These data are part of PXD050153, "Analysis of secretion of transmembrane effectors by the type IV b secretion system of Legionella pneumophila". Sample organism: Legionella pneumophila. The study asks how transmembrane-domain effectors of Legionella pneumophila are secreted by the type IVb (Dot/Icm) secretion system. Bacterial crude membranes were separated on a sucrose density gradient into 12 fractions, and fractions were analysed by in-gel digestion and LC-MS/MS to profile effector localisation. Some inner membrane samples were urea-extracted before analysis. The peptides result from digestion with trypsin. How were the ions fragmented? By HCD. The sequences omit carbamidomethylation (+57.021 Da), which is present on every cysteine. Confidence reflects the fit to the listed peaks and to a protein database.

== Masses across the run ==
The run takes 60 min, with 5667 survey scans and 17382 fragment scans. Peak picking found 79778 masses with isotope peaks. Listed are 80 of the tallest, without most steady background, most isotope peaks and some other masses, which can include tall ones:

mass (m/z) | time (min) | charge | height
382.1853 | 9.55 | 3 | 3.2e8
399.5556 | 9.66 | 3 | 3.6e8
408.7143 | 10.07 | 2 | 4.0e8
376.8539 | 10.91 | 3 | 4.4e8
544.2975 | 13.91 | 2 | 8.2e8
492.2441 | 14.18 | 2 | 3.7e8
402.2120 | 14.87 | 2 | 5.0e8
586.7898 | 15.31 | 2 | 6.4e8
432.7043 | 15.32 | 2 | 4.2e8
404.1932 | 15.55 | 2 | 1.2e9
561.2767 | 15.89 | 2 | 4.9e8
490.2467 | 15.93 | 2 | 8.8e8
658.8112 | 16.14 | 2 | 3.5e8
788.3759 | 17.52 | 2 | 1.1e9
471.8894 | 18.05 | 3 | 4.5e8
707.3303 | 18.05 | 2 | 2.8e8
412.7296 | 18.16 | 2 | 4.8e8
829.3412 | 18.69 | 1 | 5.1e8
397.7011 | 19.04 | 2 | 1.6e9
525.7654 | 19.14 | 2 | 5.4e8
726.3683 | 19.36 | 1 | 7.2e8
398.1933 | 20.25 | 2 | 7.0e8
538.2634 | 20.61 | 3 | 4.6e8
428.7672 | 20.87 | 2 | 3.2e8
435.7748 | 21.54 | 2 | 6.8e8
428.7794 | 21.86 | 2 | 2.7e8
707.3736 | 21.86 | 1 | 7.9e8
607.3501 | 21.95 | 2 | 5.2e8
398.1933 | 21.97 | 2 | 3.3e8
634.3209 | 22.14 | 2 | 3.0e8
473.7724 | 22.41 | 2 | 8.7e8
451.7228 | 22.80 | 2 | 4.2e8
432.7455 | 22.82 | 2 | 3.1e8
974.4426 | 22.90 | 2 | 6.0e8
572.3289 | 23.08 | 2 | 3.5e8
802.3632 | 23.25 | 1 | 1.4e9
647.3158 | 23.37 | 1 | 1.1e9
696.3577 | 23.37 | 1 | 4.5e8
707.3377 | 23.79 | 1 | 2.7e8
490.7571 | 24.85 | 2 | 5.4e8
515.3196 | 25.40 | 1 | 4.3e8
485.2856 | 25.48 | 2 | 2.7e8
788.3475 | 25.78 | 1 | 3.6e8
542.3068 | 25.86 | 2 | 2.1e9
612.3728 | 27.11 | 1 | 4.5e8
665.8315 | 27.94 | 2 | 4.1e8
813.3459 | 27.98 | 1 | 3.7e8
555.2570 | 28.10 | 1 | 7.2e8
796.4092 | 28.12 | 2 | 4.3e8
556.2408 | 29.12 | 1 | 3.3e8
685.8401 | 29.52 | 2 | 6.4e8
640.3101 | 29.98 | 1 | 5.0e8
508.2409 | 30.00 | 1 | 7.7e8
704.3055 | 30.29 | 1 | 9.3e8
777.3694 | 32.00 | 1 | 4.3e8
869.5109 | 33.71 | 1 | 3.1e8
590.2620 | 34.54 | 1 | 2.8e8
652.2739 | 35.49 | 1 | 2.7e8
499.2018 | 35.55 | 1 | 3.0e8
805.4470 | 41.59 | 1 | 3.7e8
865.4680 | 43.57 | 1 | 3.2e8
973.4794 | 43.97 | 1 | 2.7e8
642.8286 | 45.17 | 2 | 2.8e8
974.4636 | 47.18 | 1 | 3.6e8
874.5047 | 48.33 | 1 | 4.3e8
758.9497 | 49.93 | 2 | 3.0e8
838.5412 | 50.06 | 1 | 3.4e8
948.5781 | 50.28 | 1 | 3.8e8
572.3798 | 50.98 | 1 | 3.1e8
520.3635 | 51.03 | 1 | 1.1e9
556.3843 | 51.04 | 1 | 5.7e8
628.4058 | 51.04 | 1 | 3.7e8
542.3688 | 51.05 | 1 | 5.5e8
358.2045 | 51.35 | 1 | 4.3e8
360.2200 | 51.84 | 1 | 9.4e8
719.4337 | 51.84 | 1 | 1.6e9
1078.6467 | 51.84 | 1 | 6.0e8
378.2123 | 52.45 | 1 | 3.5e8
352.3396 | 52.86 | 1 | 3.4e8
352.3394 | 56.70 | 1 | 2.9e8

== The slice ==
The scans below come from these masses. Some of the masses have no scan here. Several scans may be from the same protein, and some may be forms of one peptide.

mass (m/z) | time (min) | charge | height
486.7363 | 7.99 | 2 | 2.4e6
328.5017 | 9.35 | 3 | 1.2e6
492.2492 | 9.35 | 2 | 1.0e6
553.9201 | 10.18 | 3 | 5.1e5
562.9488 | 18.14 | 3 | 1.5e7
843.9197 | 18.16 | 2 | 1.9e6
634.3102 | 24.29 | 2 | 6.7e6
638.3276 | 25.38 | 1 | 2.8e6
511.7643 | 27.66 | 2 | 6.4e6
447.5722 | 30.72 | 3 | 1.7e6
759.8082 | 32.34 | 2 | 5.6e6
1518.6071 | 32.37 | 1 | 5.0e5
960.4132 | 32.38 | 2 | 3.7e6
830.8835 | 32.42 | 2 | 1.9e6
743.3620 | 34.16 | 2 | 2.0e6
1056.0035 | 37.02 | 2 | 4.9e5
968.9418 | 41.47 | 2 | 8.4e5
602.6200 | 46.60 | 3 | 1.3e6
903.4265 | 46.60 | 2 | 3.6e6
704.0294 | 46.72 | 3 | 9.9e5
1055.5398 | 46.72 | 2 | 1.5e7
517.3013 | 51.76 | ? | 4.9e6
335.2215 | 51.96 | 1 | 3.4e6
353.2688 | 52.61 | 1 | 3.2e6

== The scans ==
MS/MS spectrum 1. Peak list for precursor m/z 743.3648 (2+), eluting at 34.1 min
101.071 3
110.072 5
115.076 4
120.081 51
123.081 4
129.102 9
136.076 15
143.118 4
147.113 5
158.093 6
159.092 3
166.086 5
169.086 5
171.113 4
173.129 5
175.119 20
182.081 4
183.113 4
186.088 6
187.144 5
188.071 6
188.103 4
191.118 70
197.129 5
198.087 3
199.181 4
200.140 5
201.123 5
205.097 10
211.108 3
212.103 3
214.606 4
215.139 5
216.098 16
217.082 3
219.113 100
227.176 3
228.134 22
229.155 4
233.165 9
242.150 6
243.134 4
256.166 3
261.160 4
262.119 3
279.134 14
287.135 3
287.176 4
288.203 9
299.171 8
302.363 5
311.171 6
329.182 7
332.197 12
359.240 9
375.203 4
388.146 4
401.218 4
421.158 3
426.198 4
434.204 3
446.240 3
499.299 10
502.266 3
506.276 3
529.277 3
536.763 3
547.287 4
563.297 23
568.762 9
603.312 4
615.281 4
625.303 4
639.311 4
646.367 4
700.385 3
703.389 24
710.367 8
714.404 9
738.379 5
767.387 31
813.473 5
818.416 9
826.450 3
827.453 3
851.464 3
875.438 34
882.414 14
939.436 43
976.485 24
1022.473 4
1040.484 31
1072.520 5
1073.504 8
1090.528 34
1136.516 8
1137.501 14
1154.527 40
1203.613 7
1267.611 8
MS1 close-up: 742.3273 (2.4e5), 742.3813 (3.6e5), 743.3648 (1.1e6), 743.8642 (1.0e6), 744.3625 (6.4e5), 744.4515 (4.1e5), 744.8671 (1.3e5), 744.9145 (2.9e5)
Match: AFINTGDGFGM[Oxidation]ALR
Estimated confidence: high, 99%
From: Succinate dehydrogenase flavoprotein subunit (sdhA, Q5ZY43)
Annotated peaks:
* 219.113 = b2
* 191.118 = a2
* 120.081 = imm F
* 939.436 = y9
* 1154.527 = y11
* 1090.528 = y11-CH4SO
* 875.438 = y9-CH4SO
* 767.387 = y7
* 1040.484 = y10
* 976.485 = y10-CH4SO
* 703.389 = y7-CH4SO
* 563.297 = y5
* 228.134 = int IN
* 175.119 = y1
* 216.098 = int NT
* 882.414 = y8
* 1137.501 = y11-NH3
* 332.197 = b3
* 205.097 = int GF
* 499.299 = y5-CH4SO
* 233.165 = int FI-CO
* 568.762 = y11-H2O++
* 288.203 = y2
* 818.416 = y8-CH4SO
* 359.240 = y3
* 1267.611 = y12
* 710.367 = y6
* 1136.516 = y11-H2O
* 1203.613 = y12-CH4SO
* 329.182 = int INT
* 311.171 = int INT-H2O
* 158.093 = y1-NH3
* 200.140 = int IN-CO
* 1022.473 = y10-H2O
* 261.160 = int FI
* 188.103 = int NT-CO
* 625.303 = y12-H2O++
* 646.367 = y6-CH4SO
* 547.287 = b5
* 388.146 = int NTGD
* 375.203 = int FIN
* 446.240 = b4
* 506.276 = y4
* 198.087 = int NT-H2O
* 262.119 = int GFG
* 529.277 = b5-H2O

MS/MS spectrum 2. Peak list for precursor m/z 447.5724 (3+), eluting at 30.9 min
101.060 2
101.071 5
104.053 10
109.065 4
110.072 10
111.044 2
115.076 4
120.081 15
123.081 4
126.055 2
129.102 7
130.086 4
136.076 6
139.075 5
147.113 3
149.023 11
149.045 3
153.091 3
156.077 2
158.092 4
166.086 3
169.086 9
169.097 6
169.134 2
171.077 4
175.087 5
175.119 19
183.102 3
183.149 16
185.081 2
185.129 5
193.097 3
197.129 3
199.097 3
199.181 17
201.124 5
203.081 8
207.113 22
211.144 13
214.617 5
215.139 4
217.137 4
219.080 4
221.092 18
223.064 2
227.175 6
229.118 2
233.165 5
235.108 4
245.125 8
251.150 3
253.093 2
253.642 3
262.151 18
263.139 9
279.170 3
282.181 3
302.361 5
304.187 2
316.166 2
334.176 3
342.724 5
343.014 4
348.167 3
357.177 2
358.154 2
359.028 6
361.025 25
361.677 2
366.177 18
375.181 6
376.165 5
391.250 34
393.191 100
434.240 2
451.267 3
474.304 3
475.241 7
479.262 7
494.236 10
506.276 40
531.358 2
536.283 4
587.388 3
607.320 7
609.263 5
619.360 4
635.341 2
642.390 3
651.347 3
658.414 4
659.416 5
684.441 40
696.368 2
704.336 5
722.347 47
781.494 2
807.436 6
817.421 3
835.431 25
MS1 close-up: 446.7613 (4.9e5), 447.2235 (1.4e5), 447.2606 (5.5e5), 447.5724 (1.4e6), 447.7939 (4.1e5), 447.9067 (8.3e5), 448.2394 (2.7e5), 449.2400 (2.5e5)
Match: LDHLGADLIMSR
Estimated confidence: high, 99%
From: Succinate dehydrogenase flavoprotein subunit (sdhA, Q5ZY43)
Annotated peaks:
* 393.191 = y3
* 722.347 = b7
* 506.276 = y4
* 835.431 = b8
* 175.119 = y1
* 262.151 = y2
* 366.177 = b3
* 199.181 = int LI-CO
* 104.053 = imm M
* 110.072 = imm H
* 245.125 = y2-NH3
* 479.262 = b4
* 607.320 = b6
* 807.436 = a8
* 375.181 = y3-H2O
* 227.175 = int LI
* 376.165 = y3-NH3
* 201.124 = a2
* 704.336 = b7-H2O
* 219.080 = int MS
* 536.283 = b5
* 619.360 = y5
* 158.092 = y1-NH3
* 451.267 = a4
* 251.150 = int HL
* 348.167 = b3-H2O
* 817.421 = b8-H2O
* 253.642 = y4++
* 253.093 = int DH
* 361.677 = b7++
* 357.177 = int LGAD
* 229.118 = b2

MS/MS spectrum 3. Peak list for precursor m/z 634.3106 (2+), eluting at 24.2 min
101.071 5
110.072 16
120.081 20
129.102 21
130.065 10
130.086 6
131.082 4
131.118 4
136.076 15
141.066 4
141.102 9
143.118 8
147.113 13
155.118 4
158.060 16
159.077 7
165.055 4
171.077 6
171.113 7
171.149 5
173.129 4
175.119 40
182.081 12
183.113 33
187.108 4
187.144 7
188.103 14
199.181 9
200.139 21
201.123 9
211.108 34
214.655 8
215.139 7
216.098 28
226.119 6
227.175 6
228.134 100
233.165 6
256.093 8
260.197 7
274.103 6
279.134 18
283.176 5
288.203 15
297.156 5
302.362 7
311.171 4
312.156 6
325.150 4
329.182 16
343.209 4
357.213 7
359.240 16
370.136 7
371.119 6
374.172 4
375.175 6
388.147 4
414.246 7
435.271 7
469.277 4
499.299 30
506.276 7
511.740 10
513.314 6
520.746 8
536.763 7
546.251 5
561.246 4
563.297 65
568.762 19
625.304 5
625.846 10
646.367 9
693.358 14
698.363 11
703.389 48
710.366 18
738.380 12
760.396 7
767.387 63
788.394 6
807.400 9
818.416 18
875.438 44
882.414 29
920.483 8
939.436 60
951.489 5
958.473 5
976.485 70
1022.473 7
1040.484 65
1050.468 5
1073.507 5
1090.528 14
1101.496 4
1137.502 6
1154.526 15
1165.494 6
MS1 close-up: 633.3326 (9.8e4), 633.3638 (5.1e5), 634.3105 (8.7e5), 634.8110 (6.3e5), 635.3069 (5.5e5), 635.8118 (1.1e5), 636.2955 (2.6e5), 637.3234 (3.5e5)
Relative to scan 1, the neutral mass is about 218.11 Da lighter. Recurring here: that scan's y4, y5, y6, y7, y8, y9, y10 and y11. Moved by the same mass: that scan's b4 to 228.134 (b2 here), b5 to 329.182 (b3 here).
Match: INTGDGFGM[Oxidation]ALR
Estimated confidence: high, 99%
From: Succinate dehydrogenase flavoprotein subunit (sdhA, Q5ZY43)
Annotated peaks:
* 228.134 = b2
* 976.485 = y10-CH4SO
* 563.297 = y5
* 1040.484 = y10
* 767.387 = y7
* 939.436 = y9
* 703.389 = y7-CH4SO
* 875.438 = y9-CH4SO
* 175.119 = y1
* 211.108 = b2-NH3
* 499.299 = y5-CH4SO
* 882.414 = y8
* 216.098 = int NT
* 200.139 = a2
* 120.081 = imm F
* 568.762 = y11-H2O++
* 818.416 = y8-CH4SO
* 710.366 = y6
* 359.240 = y3
* 329.182 = b3
* 1154.526 = y11
* 288.203 = y2
* 1090.528 = y11-CH4SO
* 188.103 = int NT-CO
* 511.740 = y10-H2O++
* 646.367 = y6-CH4SO
* 256.093 = int TGD-H2O
* 520.746 = y10++
* 506.276 = y4
* 159.077 = int TG
* 1022.473 = y10-H2O
* 274.103 = int TGD
* 1137.502 = y11-NH3
* 312.156 = b3-NH3
* 625.304 = precursor-H2O++
* 131.082 = int TG-CO
* 388.147 = int NTGD
* 141.066 = int TG-H2O
* 311.171 = b3-H2O

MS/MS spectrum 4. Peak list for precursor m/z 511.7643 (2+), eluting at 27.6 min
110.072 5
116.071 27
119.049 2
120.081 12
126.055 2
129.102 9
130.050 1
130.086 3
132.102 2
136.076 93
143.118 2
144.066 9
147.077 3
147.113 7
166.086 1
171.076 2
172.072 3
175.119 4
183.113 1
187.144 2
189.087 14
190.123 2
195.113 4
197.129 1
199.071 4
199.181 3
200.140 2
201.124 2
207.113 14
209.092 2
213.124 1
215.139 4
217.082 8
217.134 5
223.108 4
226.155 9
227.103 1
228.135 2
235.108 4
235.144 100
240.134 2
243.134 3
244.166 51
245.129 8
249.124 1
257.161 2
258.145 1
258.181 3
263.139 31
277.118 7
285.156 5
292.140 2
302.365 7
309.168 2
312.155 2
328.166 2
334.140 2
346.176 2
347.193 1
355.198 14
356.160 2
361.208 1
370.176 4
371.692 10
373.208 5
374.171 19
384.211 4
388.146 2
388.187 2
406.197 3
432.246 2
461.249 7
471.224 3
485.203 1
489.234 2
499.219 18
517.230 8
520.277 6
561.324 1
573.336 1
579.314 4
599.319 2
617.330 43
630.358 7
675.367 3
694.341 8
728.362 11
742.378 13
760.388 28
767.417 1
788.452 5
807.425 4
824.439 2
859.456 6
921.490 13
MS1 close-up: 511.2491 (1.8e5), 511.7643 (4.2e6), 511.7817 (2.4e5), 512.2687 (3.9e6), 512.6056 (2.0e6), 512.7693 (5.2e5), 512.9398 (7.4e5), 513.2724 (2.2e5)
Match: YIEPFEPK
Estimated confidence: fairly high, 95%
From: a variant or close relative of Succinate dehydrogenase flavoprotein subunit (sdhA, Q5ZY43)
Annotated peaks:
* 136.076 = imm Y
* 244.166 = y2
* 617.330 = y5
* 374.171 = int EPF
* 355.198 = y3-H2O
* 120.081 = imm F
* 728.362 = y6-H2O
* 226.155 = y2-H2O
* 129.102 = y1-H2O
* 147.113 = y1
* 520.277 = y4
* 859.456 = y7
* 373.208 = y3
* 406.197 = b3
* 130.086 = y1-NH3
* 471.224 = int PFEP
* 309.168 = y5++
* 388.187 = b3-H2O
* 356.160 = int EPF-H2O
* 599.319 = y5-H2O
Probably mixed in: DTGNIIPGHGGILDR, charge 3, m/z 512.27; its peaks: y1 175.119, b2 217.082, b4 388.146, y5 573.336, y6 630.358, y7 767.417, y8 824.439, y9 921.490

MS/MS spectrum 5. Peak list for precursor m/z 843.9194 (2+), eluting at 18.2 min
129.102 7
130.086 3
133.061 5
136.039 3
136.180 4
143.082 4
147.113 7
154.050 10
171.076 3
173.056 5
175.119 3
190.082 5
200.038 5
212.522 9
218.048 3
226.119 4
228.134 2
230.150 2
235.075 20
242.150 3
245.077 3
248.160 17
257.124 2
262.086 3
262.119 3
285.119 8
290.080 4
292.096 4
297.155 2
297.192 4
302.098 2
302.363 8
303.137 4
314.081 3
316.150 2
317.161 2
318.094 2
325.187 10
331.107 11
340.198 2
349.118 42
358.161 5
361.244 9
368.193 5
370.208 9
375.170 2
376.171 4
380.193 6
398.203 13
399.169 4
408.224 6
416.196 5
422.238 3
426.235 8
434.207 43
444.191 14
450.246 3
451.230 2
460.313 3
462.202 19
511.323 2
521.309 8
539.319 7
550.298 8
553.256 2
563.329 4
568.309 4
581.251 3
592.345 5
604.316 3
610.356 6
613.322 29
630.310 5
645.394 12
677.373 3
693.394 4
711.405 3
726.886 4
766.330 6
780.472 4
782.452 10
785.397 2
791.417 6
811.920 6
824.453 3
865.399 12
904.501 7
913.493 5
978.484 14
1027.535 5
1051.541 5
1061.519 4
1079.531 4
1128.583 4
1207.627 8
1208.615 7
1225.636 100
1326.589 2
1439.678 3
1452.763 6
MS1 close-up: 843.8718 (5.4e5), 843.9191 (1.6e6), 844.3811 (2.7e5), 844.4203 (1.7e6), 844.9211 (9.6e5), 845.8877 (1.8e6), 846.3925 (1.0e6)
Match: SM[Oxidation]GGIPTNMHGQVITK
Estimated confidence: high, 99%
From: Succinate dehydrogenase flavoprotein subunit (sdhA, Q5ZY43)
Annotated peaks:
* 1225.636 = y11
* 434.207 = a5
* 349.118 = b4
* 613.322 = y11++
* 235.075 = b2
* 462.202 = b5
* 248.160 = y2
* 444.191 = b5-H2O
* 398.203 = b5-CH4SO
* 645.394 = y6
* 331.107 = b4-H2O
* 325.187 = int GGIP
* 782.452 = y7
* 361.244 = y3
* 1207.627 = y11-H2O
* 426.235 = int IPTN
* 285.119 = b4-CH4SO
* 147.113 = y1
* 1208.615 = y11-NH3
* 129.102 = y1-H2O
* 1452.763 = y14
* 811.920 = precursor-CH4SO++
* 1027.535 = y9
* 913.493 = y8
* 726.886 = y14++
* 292.096 = b3
* 1128.583 = y10
* 171.076 = b2-CH4SO
* 460.313 = y4
* 581.251 = int PTNMH
* 130.086 = y1-NH3
* 1439.678 = b14
* 604.316 = y11-H2O++
* 262.086 = int M[Oxidation]GG
* 375.170 = int M[Oxidation]GGI
* 230.150 = y2-H2O
* 228.134 = int QV
* 1326.589 = b13

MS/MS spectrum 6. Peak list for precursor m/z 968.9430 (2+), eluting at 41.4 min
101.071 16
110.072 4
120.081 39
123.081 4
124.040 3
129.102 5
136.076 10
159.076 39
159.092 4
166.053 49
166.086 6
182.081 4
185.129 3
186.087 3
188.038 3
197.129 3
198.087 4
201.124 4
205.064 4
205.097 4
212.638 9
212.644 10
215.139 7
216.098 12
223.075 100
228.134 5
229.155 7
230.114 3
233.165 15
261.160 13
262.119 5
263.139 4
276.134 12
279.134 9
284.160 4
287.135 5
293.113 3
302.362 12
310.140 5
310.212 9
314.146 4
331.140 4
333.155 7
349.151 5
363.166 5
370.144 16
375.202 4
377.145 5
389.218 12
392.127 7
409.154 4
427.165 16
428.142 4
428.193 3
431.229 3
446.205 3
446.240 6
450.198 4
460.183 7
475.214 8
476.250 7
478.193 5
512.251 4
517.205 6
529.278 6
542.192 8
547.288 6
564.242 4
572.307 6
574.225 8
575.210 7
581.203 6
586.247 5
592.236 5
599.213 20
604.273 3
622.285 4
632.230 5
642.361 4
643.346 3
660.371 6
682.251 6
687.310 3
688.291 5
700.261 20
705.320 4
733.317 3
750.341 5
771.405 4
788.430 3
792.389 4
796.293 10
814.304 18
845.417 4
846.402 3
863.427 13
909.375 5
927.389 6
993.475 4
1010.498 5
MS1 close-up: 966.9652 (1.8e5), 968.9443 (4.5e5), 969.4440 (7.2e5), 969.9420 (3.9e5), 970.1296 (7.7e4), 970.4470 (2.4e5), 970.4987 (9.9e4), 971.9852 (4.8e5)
Match: IFQSTTNAFINTGDGFGM[Oxidation]
Estimated confidence: high, 99%
From: Succinate dehydrogenase flavoprotein subunit (sdhA, Q5ZY43)
Annotated peaks:
* 223.075 = y2
* 166.053 = y1
* 159.076 = y2-CH4SO
* 120.081 = imm F
* 599.213 = y6
* 700.261 = y7
* 814.304 = y8
* 370.144 = y3
* 427.165 = y4
* 101.071 = imm Q
* 233.165 = a2
* 863.427 = b8
* 261.160 = b2
* 216.098 = int QS
* 389.218 = b3
* 276.134 = int FQ
* 796.293 = y8-H2O
* 542.192 = y5
* 476.250 = b4
* 333.155 = int NAF
* 682.251 = y7-H2O
* 581.203 = y6-H2O
* 446.240 = int NAFI
* 927.389 = y9
* 909.375 = y9-H2O
* 377.145 = int GDGF
* 363.166 = y4-CH4SO
* 1010.498 = b9
* 478.193 = y5-CH4SO
* 228.134 = int IN
* 262.119 = int GFG
* 287.135 = int TNA
* 375.202 = int FIN
* 205.064 = y2-H2O
* 205.097 = int GF
* 198.087 = int QS-H2O
* 792.389 = b7
* 845.417 = b8-H2O
* 409.154 = y4-H2O
* 993.475 = b9-NH3
* 186.087 = int NA
* 846.402 = b8-NH3

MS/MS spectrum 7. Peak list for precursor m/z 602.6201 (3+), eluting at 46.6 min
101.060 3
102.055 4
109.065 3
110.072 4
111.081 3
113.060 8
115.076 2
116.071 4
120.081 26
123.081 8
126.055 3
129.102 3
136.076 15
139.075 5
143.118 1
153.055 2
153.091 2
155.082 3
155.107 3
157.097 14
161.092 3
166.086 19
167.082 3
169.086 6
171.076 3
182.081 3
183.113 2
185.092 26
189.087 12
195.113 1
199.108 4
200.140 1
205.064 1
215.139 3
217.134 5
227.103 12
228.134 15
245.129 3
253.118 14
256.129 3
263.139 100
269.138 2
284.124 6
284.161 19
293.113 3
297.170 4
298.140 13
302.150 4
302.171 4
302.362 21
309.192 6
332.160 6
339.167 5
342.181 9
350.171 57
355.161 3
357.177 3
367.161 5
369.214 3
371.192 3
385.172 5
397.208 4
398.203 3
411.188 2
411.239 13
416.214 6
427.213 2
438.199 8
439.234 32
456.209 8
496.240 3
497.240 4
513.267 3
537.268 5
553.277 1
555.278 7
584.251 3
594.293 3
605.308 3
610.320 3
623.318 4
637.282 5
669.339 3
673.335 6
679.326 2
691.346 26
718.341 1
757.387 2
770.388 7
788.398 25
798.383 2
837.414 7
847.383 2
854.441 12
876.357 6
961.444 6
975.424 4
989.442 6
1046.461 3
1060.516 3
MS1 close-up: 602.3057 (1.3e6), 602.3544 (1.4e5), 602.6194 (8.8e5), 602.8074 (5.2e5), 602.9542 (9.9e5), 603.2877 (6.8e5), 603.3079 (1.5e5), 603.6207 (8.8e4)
Match: TGPEAVYELEHM[Oxidation]GLPF
Estimated confidence: high, 98%
From: Succinate dehydrogenase flavoprotein subunit (sdhA, Q5ZY43)
Annotated peaks:
* 263.139 = y2
* 120.081 = imm F
* 166.086 = y1
* 136.076 = imm Y
* 228.134 = a3
* 298.140 = int PEA
* 456.209 = b5
* 438.199 = b5-H2O
* 555.278 = b6
* 284.124 = int GPE
* 537.268 = b6-H2O
* 367.161 = b4-H2O
* 385.172 = b4
* 397.208 = int PEAV
* 110.072 = imm H
* 102.055 = imm E
* 355.161 = int GPEA
* 245.129 = y2-H2O
* 357.177 = a4
* 256.129 = b3
* 847.383 = b8
* 718.341 = b7

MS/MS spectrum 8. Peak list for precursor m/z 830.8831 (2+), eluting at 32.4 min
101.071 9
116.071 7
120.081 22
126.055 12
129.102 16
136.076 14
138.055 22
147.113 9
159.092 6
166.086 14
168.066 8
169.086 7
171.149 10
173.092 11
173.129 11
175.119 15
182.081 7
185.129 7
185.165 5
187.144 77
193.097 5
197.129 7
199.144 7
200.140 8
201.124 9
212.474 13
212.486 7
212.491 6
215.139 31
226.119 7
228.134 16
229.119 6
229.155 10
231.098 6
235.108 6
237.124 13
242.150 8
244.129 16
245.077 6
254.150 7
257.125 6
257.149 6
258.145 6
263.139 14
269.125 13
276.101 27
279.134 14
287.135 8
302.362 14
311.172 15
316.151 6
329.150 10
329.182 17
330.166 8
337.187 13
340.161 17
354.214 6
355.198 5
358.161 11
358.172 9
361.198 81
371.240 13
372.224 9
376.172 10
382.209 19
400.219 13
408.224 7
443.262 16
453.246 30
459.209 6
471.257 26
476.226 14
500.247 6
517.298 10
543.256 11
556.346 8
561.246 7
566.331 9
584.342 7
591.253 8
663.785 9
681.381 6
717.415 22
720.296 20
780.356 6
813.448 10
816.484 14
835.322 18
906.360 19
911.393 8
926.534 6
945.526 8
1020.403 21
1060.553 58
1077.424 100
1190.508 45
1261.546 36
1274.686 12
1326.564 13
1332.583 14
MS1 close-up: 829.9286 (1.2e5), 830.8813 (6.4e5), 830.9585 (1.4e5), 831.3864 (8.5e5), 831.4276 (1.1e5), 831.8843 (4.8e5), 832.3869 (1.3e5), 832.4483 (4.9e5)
Match: GGITAALGNADEDDWR
Estimated confidence: high, 99%
From: Succinate dehydrogenase flavoprotein subunit (sdhA, Q5ZY43)
Annotated peaks:
* 1077.424 = y9
* 361.198 = y2
* 1190.508 = y10
* 1261.546 = y11
* 453.246 = b6-H2O
* 471.257 = b6
* 1020.403 = y8
* 720.296 = y5
* 906.360 = y7
* 382.209 = b5-H2O
* 835.322 = y6
* 329.182 = b4
* 443.262 = a6
* 228.134 = b3
* 244.129 = int TAA
* 311.172 = b4-H2O
* 175.119 = y1
* 1332.583 = y12
* 476.226 = y3
* 400.219 = b5
* 372.224 = a5
* 566.331 = b7-H2O
* 242.150 = int ALG
* 591.253 = y4
* 200.140 = a3
* 556.346 = a7
* 584.342 = b7
* 226.119 = int TAA-H2O
* 159.092 = imm W

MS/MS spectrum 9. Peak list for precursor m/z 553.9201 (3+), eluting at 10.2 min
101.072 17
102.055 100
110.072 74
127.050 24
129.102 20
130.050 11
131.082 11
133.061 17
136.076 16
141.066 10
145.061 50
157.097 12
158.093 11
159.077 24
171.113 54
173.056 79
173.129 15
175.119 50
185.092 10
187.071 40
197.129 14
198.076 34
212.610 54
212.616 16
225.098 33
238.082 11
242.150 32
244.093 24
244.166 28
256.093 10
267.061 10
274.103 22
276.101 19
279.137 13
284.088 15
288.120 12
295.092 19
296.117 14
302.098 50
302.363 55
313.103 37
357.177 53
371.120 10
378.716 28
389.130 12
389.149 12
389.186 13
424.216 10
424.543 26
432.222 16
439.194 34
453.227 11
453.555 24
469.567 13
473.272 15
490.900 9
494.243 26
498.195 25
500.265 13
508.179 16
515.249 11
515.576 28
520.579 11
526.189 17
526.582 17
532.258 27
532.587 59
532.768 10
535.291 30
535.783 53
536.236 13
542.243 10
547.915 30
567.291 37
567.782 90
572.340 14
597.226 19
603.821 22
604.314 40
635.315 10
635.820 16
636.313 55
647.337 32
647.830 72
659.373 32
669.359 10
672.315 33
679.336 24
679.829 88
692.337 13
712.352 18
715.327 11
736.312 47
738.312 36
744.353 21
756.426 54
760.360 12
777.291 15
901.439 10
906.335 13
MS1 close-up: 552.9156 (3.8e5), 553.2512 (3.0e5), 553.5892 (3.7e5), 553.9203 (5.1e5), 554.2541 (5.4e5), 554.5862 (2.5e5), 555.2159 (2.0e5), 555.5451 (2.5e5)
Match: DGESHAVIRDEM[Oxidation]Q[Deamidated]R
Estimated confidence: medium, 75%
Next best: none of these [very low, 25%]
From: Succinate dehydrogenase flavoprotein subunit (sdhA, Q5ZY43), if the peptide is right
Annotated peaks:
* 102.055 = imm E
* 567.782 = y9++
* 679.829 = y11++
* 173.056 = b2
* 110.072 = imm H
* 647.830 = y11-CH4SO++
* 532.587 = precursor-CH4SO+++
* 636.313 = y10++
* 535.783 = y9-CH4SO++
* 145.061 = a2
* 302.098 = b3
* 175.119 = y1
* 604.314 = y10-CH4SO++
* 547.915 = precursor-H2O+++
* 515.576 = y13+++
* 498.195 = a5
* 453.555 = y11+++
* 274.103 = a3
* 744.353 = y12++
* 597.226 = b6
* 712.352 = y12-CH4SO++
* 526.189 = b5
* 508.179 = b5-H2O
* 284.088 = b3-H2O
* 389.130 = b4
* 158.093 = y1-NH3
* 371.120 = b4-H2O

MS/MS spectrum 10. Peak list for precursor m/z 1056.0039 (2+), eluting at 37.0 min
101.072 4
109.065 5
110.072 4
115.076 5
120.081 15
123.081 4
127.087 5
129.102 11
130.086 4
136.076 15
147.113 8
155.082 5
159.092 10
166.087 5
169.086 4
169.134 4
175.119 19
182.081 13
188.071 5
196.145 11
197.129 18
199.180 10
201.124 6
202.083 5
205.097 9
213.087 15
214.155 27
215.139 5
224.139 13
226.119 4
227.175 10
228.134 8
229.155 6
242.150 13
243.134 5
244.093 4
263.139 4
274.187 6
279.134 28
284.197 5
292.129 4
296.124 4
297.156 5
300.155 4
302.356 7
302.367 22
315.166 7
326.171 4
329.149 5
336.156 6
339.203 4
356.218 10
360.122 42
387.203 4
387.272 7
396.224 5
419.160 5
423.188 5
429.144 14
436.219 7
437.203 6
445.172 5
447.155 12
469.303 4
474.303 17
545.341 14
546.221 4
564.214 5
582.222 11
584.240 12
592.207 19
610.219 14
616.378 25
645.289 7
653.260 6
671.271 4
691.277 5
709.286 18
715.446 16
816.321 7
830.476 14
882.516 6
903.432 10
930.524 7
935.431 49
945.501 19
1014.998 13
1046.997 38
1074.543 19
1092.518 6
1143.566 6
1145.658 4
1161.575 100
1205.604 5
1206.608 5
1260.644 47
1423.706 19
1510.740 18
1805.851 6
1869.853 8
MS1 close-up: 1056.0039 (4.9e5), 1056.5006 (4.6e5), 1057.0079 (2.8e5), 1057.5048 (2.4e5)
Match: QLPDM[Oxidation]SYVSEDDVAASLVR
Estimated confidence: high, 99%
From: Succinate dehydrogenase flavoprotein subunit (sdhA, Q5ZY43)
Annotated peaks:
* 1161.575 = y11
* 935.431 = y17++
* 1260.644 = y12
* 360.122 = int PDM[Oxidation]
* 1046.997 = precursor-H2O++
* 214.155 = a2
* 616.378 = y6
* 1074.543 = y10
* 1423.706 = y13
* 945.501 = y9
* 175.119 = y1
* 1510.740 = y14
* 709.286 = int PDM[Oxidation]SYV
* 474.303 = y4
* 715.446 = y7
* 136.076 = imm Y
* 213.087 = int PD
* 610.219 = int PDM[Oxidation]SY
* 830.476 = y8
* 545.341 = y5
* 242.150 = b2
* 224.139 = b2-H2O
* 447.155 = int PDM[Oxidation]S
* 584.240 = b5-NH3
* 903.432 = y17-CH4SO++
* 1869.853 = y17
* 387.272 = y3
* 436.219 = b4-H2O
* 437.203 = b4-NH3
* 1805.851 = y17-CH4SO
* 201.124 = int SL
* 1143.566 = y11-H2O
* 274.187 = y2
* 101.072 = a1
* 326.171 = int LPD
* 339.203 = b3
* 671.271 = b6-NH3
* 263.139 = int YV

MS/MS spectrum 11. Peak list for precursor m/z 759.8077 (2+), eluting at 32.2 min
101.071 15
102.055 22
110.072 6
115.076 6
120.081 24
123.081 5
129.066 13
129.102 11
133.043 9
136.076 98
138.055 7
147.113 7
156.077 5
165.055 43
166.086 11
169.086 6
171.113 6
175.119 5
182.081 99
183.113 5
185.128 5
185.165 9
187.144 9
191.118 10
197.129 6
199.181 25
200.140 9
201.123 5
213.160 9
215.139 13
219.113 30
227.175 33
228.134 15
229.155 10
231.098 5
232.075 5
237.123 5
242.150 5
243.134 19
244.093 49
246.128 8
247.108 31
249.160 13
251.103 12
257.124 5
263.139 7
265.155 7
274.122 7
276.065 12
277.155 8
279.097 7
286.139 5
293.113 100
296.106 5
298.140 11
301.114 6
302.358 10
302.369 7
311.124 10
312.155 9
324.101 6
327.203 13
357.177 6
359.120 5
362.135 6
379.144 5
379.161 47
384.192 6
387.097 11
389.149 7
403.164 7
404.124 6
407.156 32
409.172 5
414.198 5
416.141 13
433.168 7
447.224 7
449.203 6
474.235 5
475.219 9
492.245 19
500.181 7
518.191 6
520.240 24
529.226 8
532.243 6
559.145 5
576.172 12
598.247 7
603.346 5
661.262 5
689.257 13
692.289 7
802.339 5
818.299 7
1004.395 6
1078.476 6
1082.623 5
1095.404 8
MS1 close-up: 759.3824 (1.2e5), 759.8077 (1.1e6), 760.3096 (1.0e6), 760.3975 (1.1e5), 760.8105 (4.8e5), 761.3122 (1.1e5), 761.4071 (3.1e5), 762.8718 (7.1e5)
Match: GADYIGDQDCIEY
Estimated confidence: high, 99%
From: Succinate dehydrogenase flavoprotein subunit (sdhA, Q5ZY43)
Annotated peaks:
* 293.113 = y2-H2O
* 182.081 = y1
* 136.076 = imm Y
* 244.093 = b3
* 379.161 = a4
* 407.156 = b4
* 520.240 = b5
* 102.055 = imm E
* 492.245 = a5
* 101.071 = a2
* 416.141 = int GDQD
* 129.066 = b2
* 311.124 = y2
* 133.043 = imm C(cam)
* 1095.404 = b10
* 692.289 = b7
* 389.149 = b4-H2O
* 403.164 = int CIE
* 404.124 = int QDC
* 449.203 = int DYIG
* 518.191 = int DCIE
* 301.114 = int GDQ
* 802.339 = b8-H2O
* 414.198 = int IGDQ
* 286.139 = int IGD
* 359.120 = int DQD

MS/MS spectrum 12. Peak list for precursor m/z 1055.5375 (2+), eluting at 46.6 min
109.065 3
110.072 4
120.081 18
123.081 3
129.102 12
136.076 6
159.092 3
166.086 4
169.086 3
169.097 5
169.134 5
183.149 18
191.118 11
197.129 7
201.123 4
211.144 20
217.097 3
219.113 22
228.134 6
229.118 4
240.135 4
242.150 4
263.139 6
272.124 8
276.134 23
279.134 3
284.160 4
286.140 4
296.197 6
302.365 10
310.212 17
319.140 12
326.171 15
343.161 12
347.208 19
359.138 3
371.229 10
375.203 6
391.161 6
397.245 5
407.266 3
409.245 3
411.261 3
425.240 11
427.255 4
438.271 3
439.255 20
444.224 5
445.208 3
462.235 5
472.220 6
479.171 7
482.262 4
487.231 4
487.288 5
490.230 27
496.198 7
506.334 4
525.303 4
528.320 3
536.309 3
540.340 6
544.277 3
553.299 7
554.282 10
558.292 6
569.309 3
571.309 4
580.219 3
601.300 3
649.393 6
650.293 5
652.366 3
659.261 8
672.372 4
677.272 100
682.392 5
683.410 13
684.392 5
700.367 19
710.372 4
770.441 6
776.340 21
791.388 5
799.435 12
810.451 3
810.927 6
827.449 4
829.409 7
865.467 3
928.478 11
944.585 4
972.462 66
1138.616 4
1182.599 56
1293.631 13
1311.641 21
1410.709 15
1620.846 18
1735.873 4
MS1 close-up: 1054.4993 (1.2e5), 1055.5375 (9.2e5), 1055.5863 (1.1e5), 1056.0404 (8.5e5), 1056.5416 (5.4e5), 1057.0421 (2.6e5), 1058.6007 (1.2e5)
Match: FAGVDPIVEPIPVVPTCHY
Estimated confidence: high, 99%
From: Succinate dehydrogenase flavoprotein subunit (sdhA, Q5ZY43)
Annotated peaks:
* 677.272 = y5
* 972.462 = y8
* 1182.599 = y10
* 490.230 = b5
* 276.134 = b3
* 219.113 = b2
* 776.340 = y6
* 1311.641 = y11
* 439.255 = int PIVE
* 211.144 = int PI
* 700.367 = b7
* 347.208 = a4
* 1620.846 = y14
* 120.081 = imm F
* 183.149 = int PI-CO
* 310.212 = int PIV
* 326.171 = int DPI
* 1410.709 = y12
* 1293.631 = y11-H2O
* 799.435 = b8
* 319.140 = y2
* 343.161 = int AGVD
* 191.118 = a2
* 928.478 = b9
* 425.240 = int VDPI
* 659.261 = y5-H2O
* 272.124 = int GVD
* 197.129 = int PV
* 479.171 = y3
* 496.198 = int PTCH
* 375.203 = b4
* 296.197 = int PVV
* 228.134 = int AGV
* 810.927 = y14++
* 649.393 = int PIVEPI
* 136.076 = imm Y
* 472.220 = b5-H2O
* 397.245 = int VVPT
* 462.235 = a5
* 169.134 = int PV-CO
* 1735.873 = y15
* 110.072 = imm H
* 506.334 = int PIPVV
* 672.372 = a7
* 201.123 = int VE-CO
* 229.118 = int VE
* 1138.616 = b11
* 536.309 = int PIVEP
* 407.266 = int PIPV
* 580.219 = y4
* 359.138 = int PTC

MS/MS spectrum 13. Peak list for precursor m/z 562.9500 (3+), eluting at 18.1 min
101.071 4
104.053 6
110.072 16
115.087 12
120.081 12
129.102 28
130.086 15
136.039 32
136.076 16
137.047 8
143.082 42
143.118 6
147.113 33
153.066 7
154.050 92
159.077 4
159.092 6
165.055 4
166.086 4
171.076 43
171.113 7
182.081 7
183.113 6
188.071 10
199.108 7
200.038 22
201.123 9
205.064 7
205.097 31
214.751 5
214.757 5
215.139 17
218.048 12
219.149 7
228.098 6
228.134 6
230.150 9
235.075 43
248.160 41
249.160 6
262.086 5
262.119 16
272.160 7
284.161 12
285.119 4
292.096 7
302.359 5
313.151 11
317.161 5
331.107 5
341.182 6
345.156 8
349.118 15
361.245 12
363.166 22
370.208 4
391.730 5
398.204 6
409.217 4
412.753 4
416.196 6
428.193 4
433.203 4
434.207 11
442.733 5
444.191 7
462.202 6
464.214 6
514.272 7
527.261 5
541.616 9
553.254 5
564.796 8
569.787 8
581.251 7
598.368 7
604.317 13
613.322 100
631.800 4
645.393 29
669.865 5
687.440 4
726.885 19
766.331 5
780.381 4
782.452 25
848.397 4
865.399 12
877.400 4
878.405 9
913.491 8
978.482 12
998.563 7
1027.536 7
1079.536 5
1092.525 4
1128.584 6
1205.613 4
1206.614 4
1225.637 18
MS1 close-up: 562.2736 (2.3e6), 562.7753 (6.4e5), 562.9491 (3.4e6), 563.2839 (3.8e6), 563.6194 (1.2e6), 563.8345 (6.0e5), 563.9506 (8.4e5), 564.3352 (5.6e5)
The same neutral mass as scan 5, in a different charge state and at about the same time. Recurring here: scan 5's y6, y7, y8, y9, y10, y11, y11++ and y14++.
Match: SM[Oxidation]GGIPTNMHGQVITK
Estimated confidence: high, 99%
From: Succinate dehydrogenase flavoprotein subunit (sdhA, Q5ZY43)
Annotated peaks:
* 613.322 = y11++
* 171.076 = b2-CH4SO
* 235.075 = b2
* 248.160 = y2
* 147.113 = y1
* 645.393 = y6
* 129.102 = y1-H2O
* 782.452 = y7
* 726.885 = y14++
* 1225.637 = y11
* 110.072 = imm H
* 130.086 = y1-NH3
* 349.118 = b4
* 604.317 = y11-H2O++
* 361.245 = y3
* 434.207 = a5
* 313.151 = int PTN
* 541.616 = precursor-CH4SO+++
* 230.150 = y2-H2O
* 564.796 = y10++
* 913.491 = y8
* 1027.536 = y9
* 444.191 = b5-H2O
* 581.251 = int PTNMH
* 292.096 = b3
* 514.272 = y9++
* 104.053 = imm M
* 1128.584 = y10
* 228.134 = int GGI
* 398.204 = b5-CH4SO
* 462.202 = b5
* 228.098 = b3-CH4SO
* 331.107 = b4-H2O
* 669.865 = y12++
* 391.730 = y7++
* 262.086 = int M[Oxidation]GG
* 101.071 = imm Q
* 285.119 = b4-CH4SO

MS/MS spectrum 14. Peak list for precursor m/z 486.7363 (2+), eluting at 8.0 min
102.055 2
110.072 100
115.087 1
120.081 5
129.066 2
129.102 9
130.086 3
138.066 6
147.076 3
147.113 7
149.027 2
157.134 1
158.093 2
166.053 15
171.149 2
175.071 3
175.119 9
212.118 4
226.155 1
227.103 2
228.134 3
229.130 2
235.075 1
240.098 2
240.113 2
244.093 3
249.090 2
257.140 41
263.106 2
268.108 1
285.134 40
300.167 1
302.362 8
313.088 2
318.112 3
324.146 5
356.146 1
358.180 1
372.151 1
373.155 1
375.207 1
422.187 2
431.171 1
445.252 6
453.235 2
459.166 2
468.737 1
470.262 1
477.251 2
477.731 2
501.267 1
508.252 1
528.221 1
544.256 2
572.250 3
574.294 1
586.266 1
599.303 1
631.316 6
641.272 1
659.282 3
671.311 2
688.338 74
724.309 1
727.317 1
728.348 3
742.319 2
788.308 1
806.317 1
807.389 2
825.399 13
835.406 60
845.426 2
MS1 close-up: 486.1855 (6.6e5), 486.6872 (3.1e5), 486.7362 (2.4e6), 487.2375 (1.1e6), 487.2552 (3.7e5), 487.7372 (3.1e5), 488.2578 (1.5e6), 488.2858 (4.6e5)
Match: HFGGEQAAR
Estimated confidence: high, 99%
From: Succinate dehydrogenase flavoprotein subunit (sdhA, Q5ZY43)
Annotated peaks:
* 110.072 = imm H
* 688.338 = y7
* 835.406 = y8
* 257.140 = a2
* 285.134 = b2
* 175.119 = y1
* 445.252 = y4
* 631.316 = y6
* 324.146 = b3-H2O
* 120.081 = imm F
* 244.093 = int GGE
* 102.055 = imm E
* 158.093 = y1-NH3
* 671.311 = y7-NH3
* 229.130 = y2-NH3
* 477.731 = precursor-H2O++
* 574.294 = y5
* 528.221 = b5
* 727.317 = b7
* 300.167 = y3-NH3
* 372.151 = int GGEQ

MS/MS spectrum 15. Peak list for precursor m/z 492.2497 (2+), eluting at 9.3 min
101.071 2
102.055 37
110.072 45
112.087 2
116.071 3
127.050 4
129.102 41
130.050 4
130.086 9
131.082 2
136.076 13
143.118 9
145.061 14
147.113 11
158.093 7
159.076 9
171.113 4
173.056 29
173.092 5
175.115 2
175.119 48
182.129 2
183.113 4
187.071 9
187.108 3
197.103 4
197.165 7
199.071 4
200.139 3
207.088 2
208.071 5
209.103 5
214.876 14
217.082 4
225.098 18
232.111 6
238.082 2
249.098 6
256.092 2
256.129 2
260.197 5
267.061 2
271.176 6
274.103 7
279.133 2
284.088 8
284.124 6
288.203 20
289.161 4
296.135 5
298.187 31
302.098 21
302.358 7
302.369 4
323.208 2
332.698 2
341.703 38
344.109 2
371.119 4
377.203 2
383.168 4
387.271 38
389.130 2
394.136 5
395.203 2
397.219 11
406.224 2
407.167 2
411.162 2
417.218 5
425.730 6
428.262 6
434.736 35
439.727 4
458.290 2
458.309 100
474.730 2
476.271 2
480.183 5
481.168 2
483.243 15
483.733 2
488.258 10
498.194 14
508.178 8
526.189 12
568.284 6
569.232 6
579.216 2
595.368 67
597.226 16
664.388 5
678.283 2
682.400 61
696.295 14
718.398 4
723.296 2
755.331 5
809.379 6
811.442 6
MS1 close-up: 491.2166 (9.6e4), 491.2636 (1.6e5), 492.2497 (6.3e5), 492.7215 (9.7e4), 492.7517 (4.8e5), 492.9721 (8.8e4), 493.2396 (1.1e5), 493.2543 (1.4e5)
Match: DGESHAVIR
Estimated confidence: high, 99%
From: Succinate dehydrogenase flavoprotein subunit (sdhA, Q5ZY43)
Annotated peaks:
* 458.309 = y4
* 595.368 = y5
* 682.400 = y6
* 175.119 = y1
* 110.072 = imm H
* 387.271 = y3
* 341.703 = y6++
* 102.055 = imm E
* 434.736 = y8++
* 298.187 = y5++
* 173.056 = b2
* 302.098 = b3
* 288.203 = y2
* 225.098 = int SH
* 597.226 = b6
* 483.243 = precursor-H2O++
* 498.194 = a5
* 145.061 = a2
* 696.295 = b7
* 526.189 = b5
* 397.219 = y7-H2O++
* 143.118 = int AV-CO
* 187.071 = int GE
* 159.076 = int GE-CO
* 284.088 = b3-H2O
* 508.178 = b5-H2O
* 274.103 = a3
* 158.093 = y1-NH3
* 425.730 = y8-H2O++
* 811.442 = y7
* 271.176 = y2-NH3
* 809.379 = b8
* 569.232 = a6
* 209.103 = int HA
* 296.135 = int SHA
* 664.388 = y6-H2O
* 371.119 = b4-H2O
* 217.082 = int ES
* 171.113 = int AV
* 197.103 = int SH-CO
* 199.071 = int ES-H2O
* 112.087 = imm R-NH3
* 389.130 = b4
* 579.216 = b6-H2O
* 207.088 = int SH-H2O
* 411.162 = int GESH
* 678.283 = b7-H2O
* 395.203 = int SHAV
* 406.224 = y7++
* 483.733 = precursor-NH3++
* 332.698 = y6-H2O++

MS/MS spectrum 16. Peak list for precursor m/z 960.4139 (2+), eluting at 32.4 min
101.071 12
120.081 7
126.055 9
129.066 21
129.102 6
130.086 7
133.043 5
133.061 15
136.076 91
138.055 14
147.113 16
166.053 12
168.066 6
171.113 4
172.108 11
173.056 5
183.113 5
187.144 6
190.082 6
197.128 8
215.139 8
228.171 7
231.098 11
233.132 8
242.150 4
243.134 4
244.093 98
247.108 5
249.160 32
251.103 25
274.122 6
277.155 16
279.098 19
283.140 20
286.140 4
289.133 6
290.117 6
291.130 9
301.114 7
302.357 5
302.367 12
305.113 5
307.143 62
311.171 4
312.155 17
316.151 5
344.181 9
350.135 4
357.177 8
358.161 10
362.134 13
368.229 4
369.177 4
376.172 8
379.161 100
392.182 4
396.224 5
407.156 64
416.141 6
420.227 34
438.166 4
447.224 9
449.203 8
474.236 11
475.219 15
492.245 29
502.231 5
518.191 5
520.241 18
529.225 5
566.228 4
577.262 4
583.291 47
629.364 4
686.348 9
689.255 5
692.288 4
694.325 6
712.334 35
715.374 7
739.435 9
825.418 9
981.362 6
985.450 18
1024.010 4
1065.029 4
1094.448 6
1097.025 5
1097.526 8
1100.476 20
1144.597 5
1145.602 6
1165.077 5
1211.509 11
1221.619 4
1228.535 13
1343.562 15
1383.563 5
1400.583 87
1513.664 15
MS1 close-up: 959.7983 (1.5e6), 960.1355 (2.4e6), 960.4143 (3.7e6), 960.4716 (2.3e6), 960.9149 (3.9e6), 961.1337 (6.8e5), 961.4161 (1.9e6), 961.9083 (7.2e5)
Compared with scan 11, the neutral mass is about 401.21 Da heavier. The peaks in common include scan 11's b2, b3, b4, b5 and b7. Moved by the same mass: scan 11's y1 to 583.291 (y4 here), y2 to 712.334 (y5 here).
Match: GADYIGDQDCIEYLCK
Estimated confidence: high, 99%
From: Succinate dehydrogenase flavoprotein subunit (sdhA, Q5ZY43)
Annotated peaks:
* 379.161 = a4
* 244.093 = b3
* 136.076 = imm Y
* 1400.583 = y11
* 407.156 = b4
* 307.143 = y2
* 583.291 = y4
* 712.334 = y5
* 420.227 = y3
* 249.160 = int YI-CO
* 492.245 = a5
* 251.103 = int DY-CO
* 129.066 = b2
* 1100.476 = y8
* 279.098 = int DY
* 520.241 = b5
* 985.450 = y7
* 277.155 = int YI
* 147.113 = y1
* 1343.562 = y10
* 1513.664 = y12
* 1228.535 = y9
* 101.071 = a2
* 1211.509 = y9-NH3
* 825.418 = y6
* 215.139 = int IE-CO
* 449.203 = int DYIG
* 301.114 = int GDQ
* 130.086 = y1-NH3
* 274.122 = int CI
* 416.141 = int GDQD
* 129.102 = y1-H2O
* 289.133 = y2-H2O
* 290.117 = y2-NH3
* 694.325 = y5-H2O
* 133.043 = imm C(cam)
* 518.191 = int DCIE
* 502.231 = b5-H2O
* 173.056 = int GD
* 1383.563 = y11-NH3
* 392.182 = int DYI
* 171.113 = int IG
* 577.262 = b6
* 350.135 = int ADY
* 286.140 = int IGD
* 692.288 = b7
* 566.228 = int CIEY
* 243.134 = int IE

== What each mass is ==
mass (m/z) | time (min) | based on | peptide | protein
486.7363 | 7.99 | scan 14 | HFGGEQAAR | sdhA
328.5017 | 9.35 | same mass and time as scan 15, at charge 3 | DGESHAVIR | sdhA
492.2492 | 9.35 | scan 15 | DGESHAVIR | sdhA
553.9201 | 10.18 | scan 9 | DGESHAVIRDEM[Oxidation]Q[Deamidated]R (uncertain) | sdhA, if the peptide is right
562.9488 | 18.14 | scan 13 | SM[Oxidation]GGIPTNMHGQVITK | sdhA
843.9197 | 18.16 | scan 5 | SM[Oxidation]GGIPTNMHGQVITK | sdhA
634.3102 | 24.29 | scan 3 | INTGDGFGM[Oxidation]ALR | sdhA
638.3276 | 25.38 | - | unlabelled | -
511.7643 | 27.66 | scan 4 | YIEPFEPK | a variant or close relative of sdhA
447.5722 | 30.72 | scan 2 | LDHLGADLIMSR | sdhA
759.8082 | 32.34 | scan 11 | GADYIGDQDCIEY | sdhA
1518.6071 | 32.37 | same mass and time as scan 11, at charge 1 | GADYIGDQDCIEY | sdhA
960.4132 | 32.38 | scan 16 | GADYIGDQDCIEYLCK | sdhA
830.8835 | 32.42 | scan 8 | GGITAALGNADEDDWR | sdhA
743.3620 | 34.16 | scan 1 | AFINTGDGFGM[Oxidation]ALR | sdhA
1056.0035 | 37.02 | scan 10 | QLPDM[Oxidation]SYVSEDDVAASLVR | sdhA
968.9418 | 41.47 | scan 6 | IFQSTTNAFINTGDGFGM[Oxidation] | sdhA
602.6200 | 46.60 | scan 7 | TGPEAVYELEHM[Oxidation]GLPF | sdhA
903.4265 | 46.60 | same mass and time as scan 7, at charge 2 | TGPEAVYELEHM[Oxidation]GLPF | sdhA
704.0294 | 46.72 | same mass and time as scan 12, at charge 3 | FAGVDPIVEPIPVVPTCHY | sdhA
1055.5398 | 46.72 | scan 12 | FAGVDPIVEPIPVVPTCHY | sdhA
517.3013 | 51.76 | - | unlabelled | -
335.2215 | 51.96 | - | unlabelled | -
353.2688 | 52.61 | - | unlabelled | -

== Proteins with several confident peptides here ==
- Scans 1, 2, 3, 4, 5, 6, 7, 8, 10, 11, 12, 13, 14, 15 and 16: 14 peptides of Succinate dehydrogenase flavoprotein subunit (sdhA, Q5ZY43) or of its close relatives. Scan 9 may belong here too.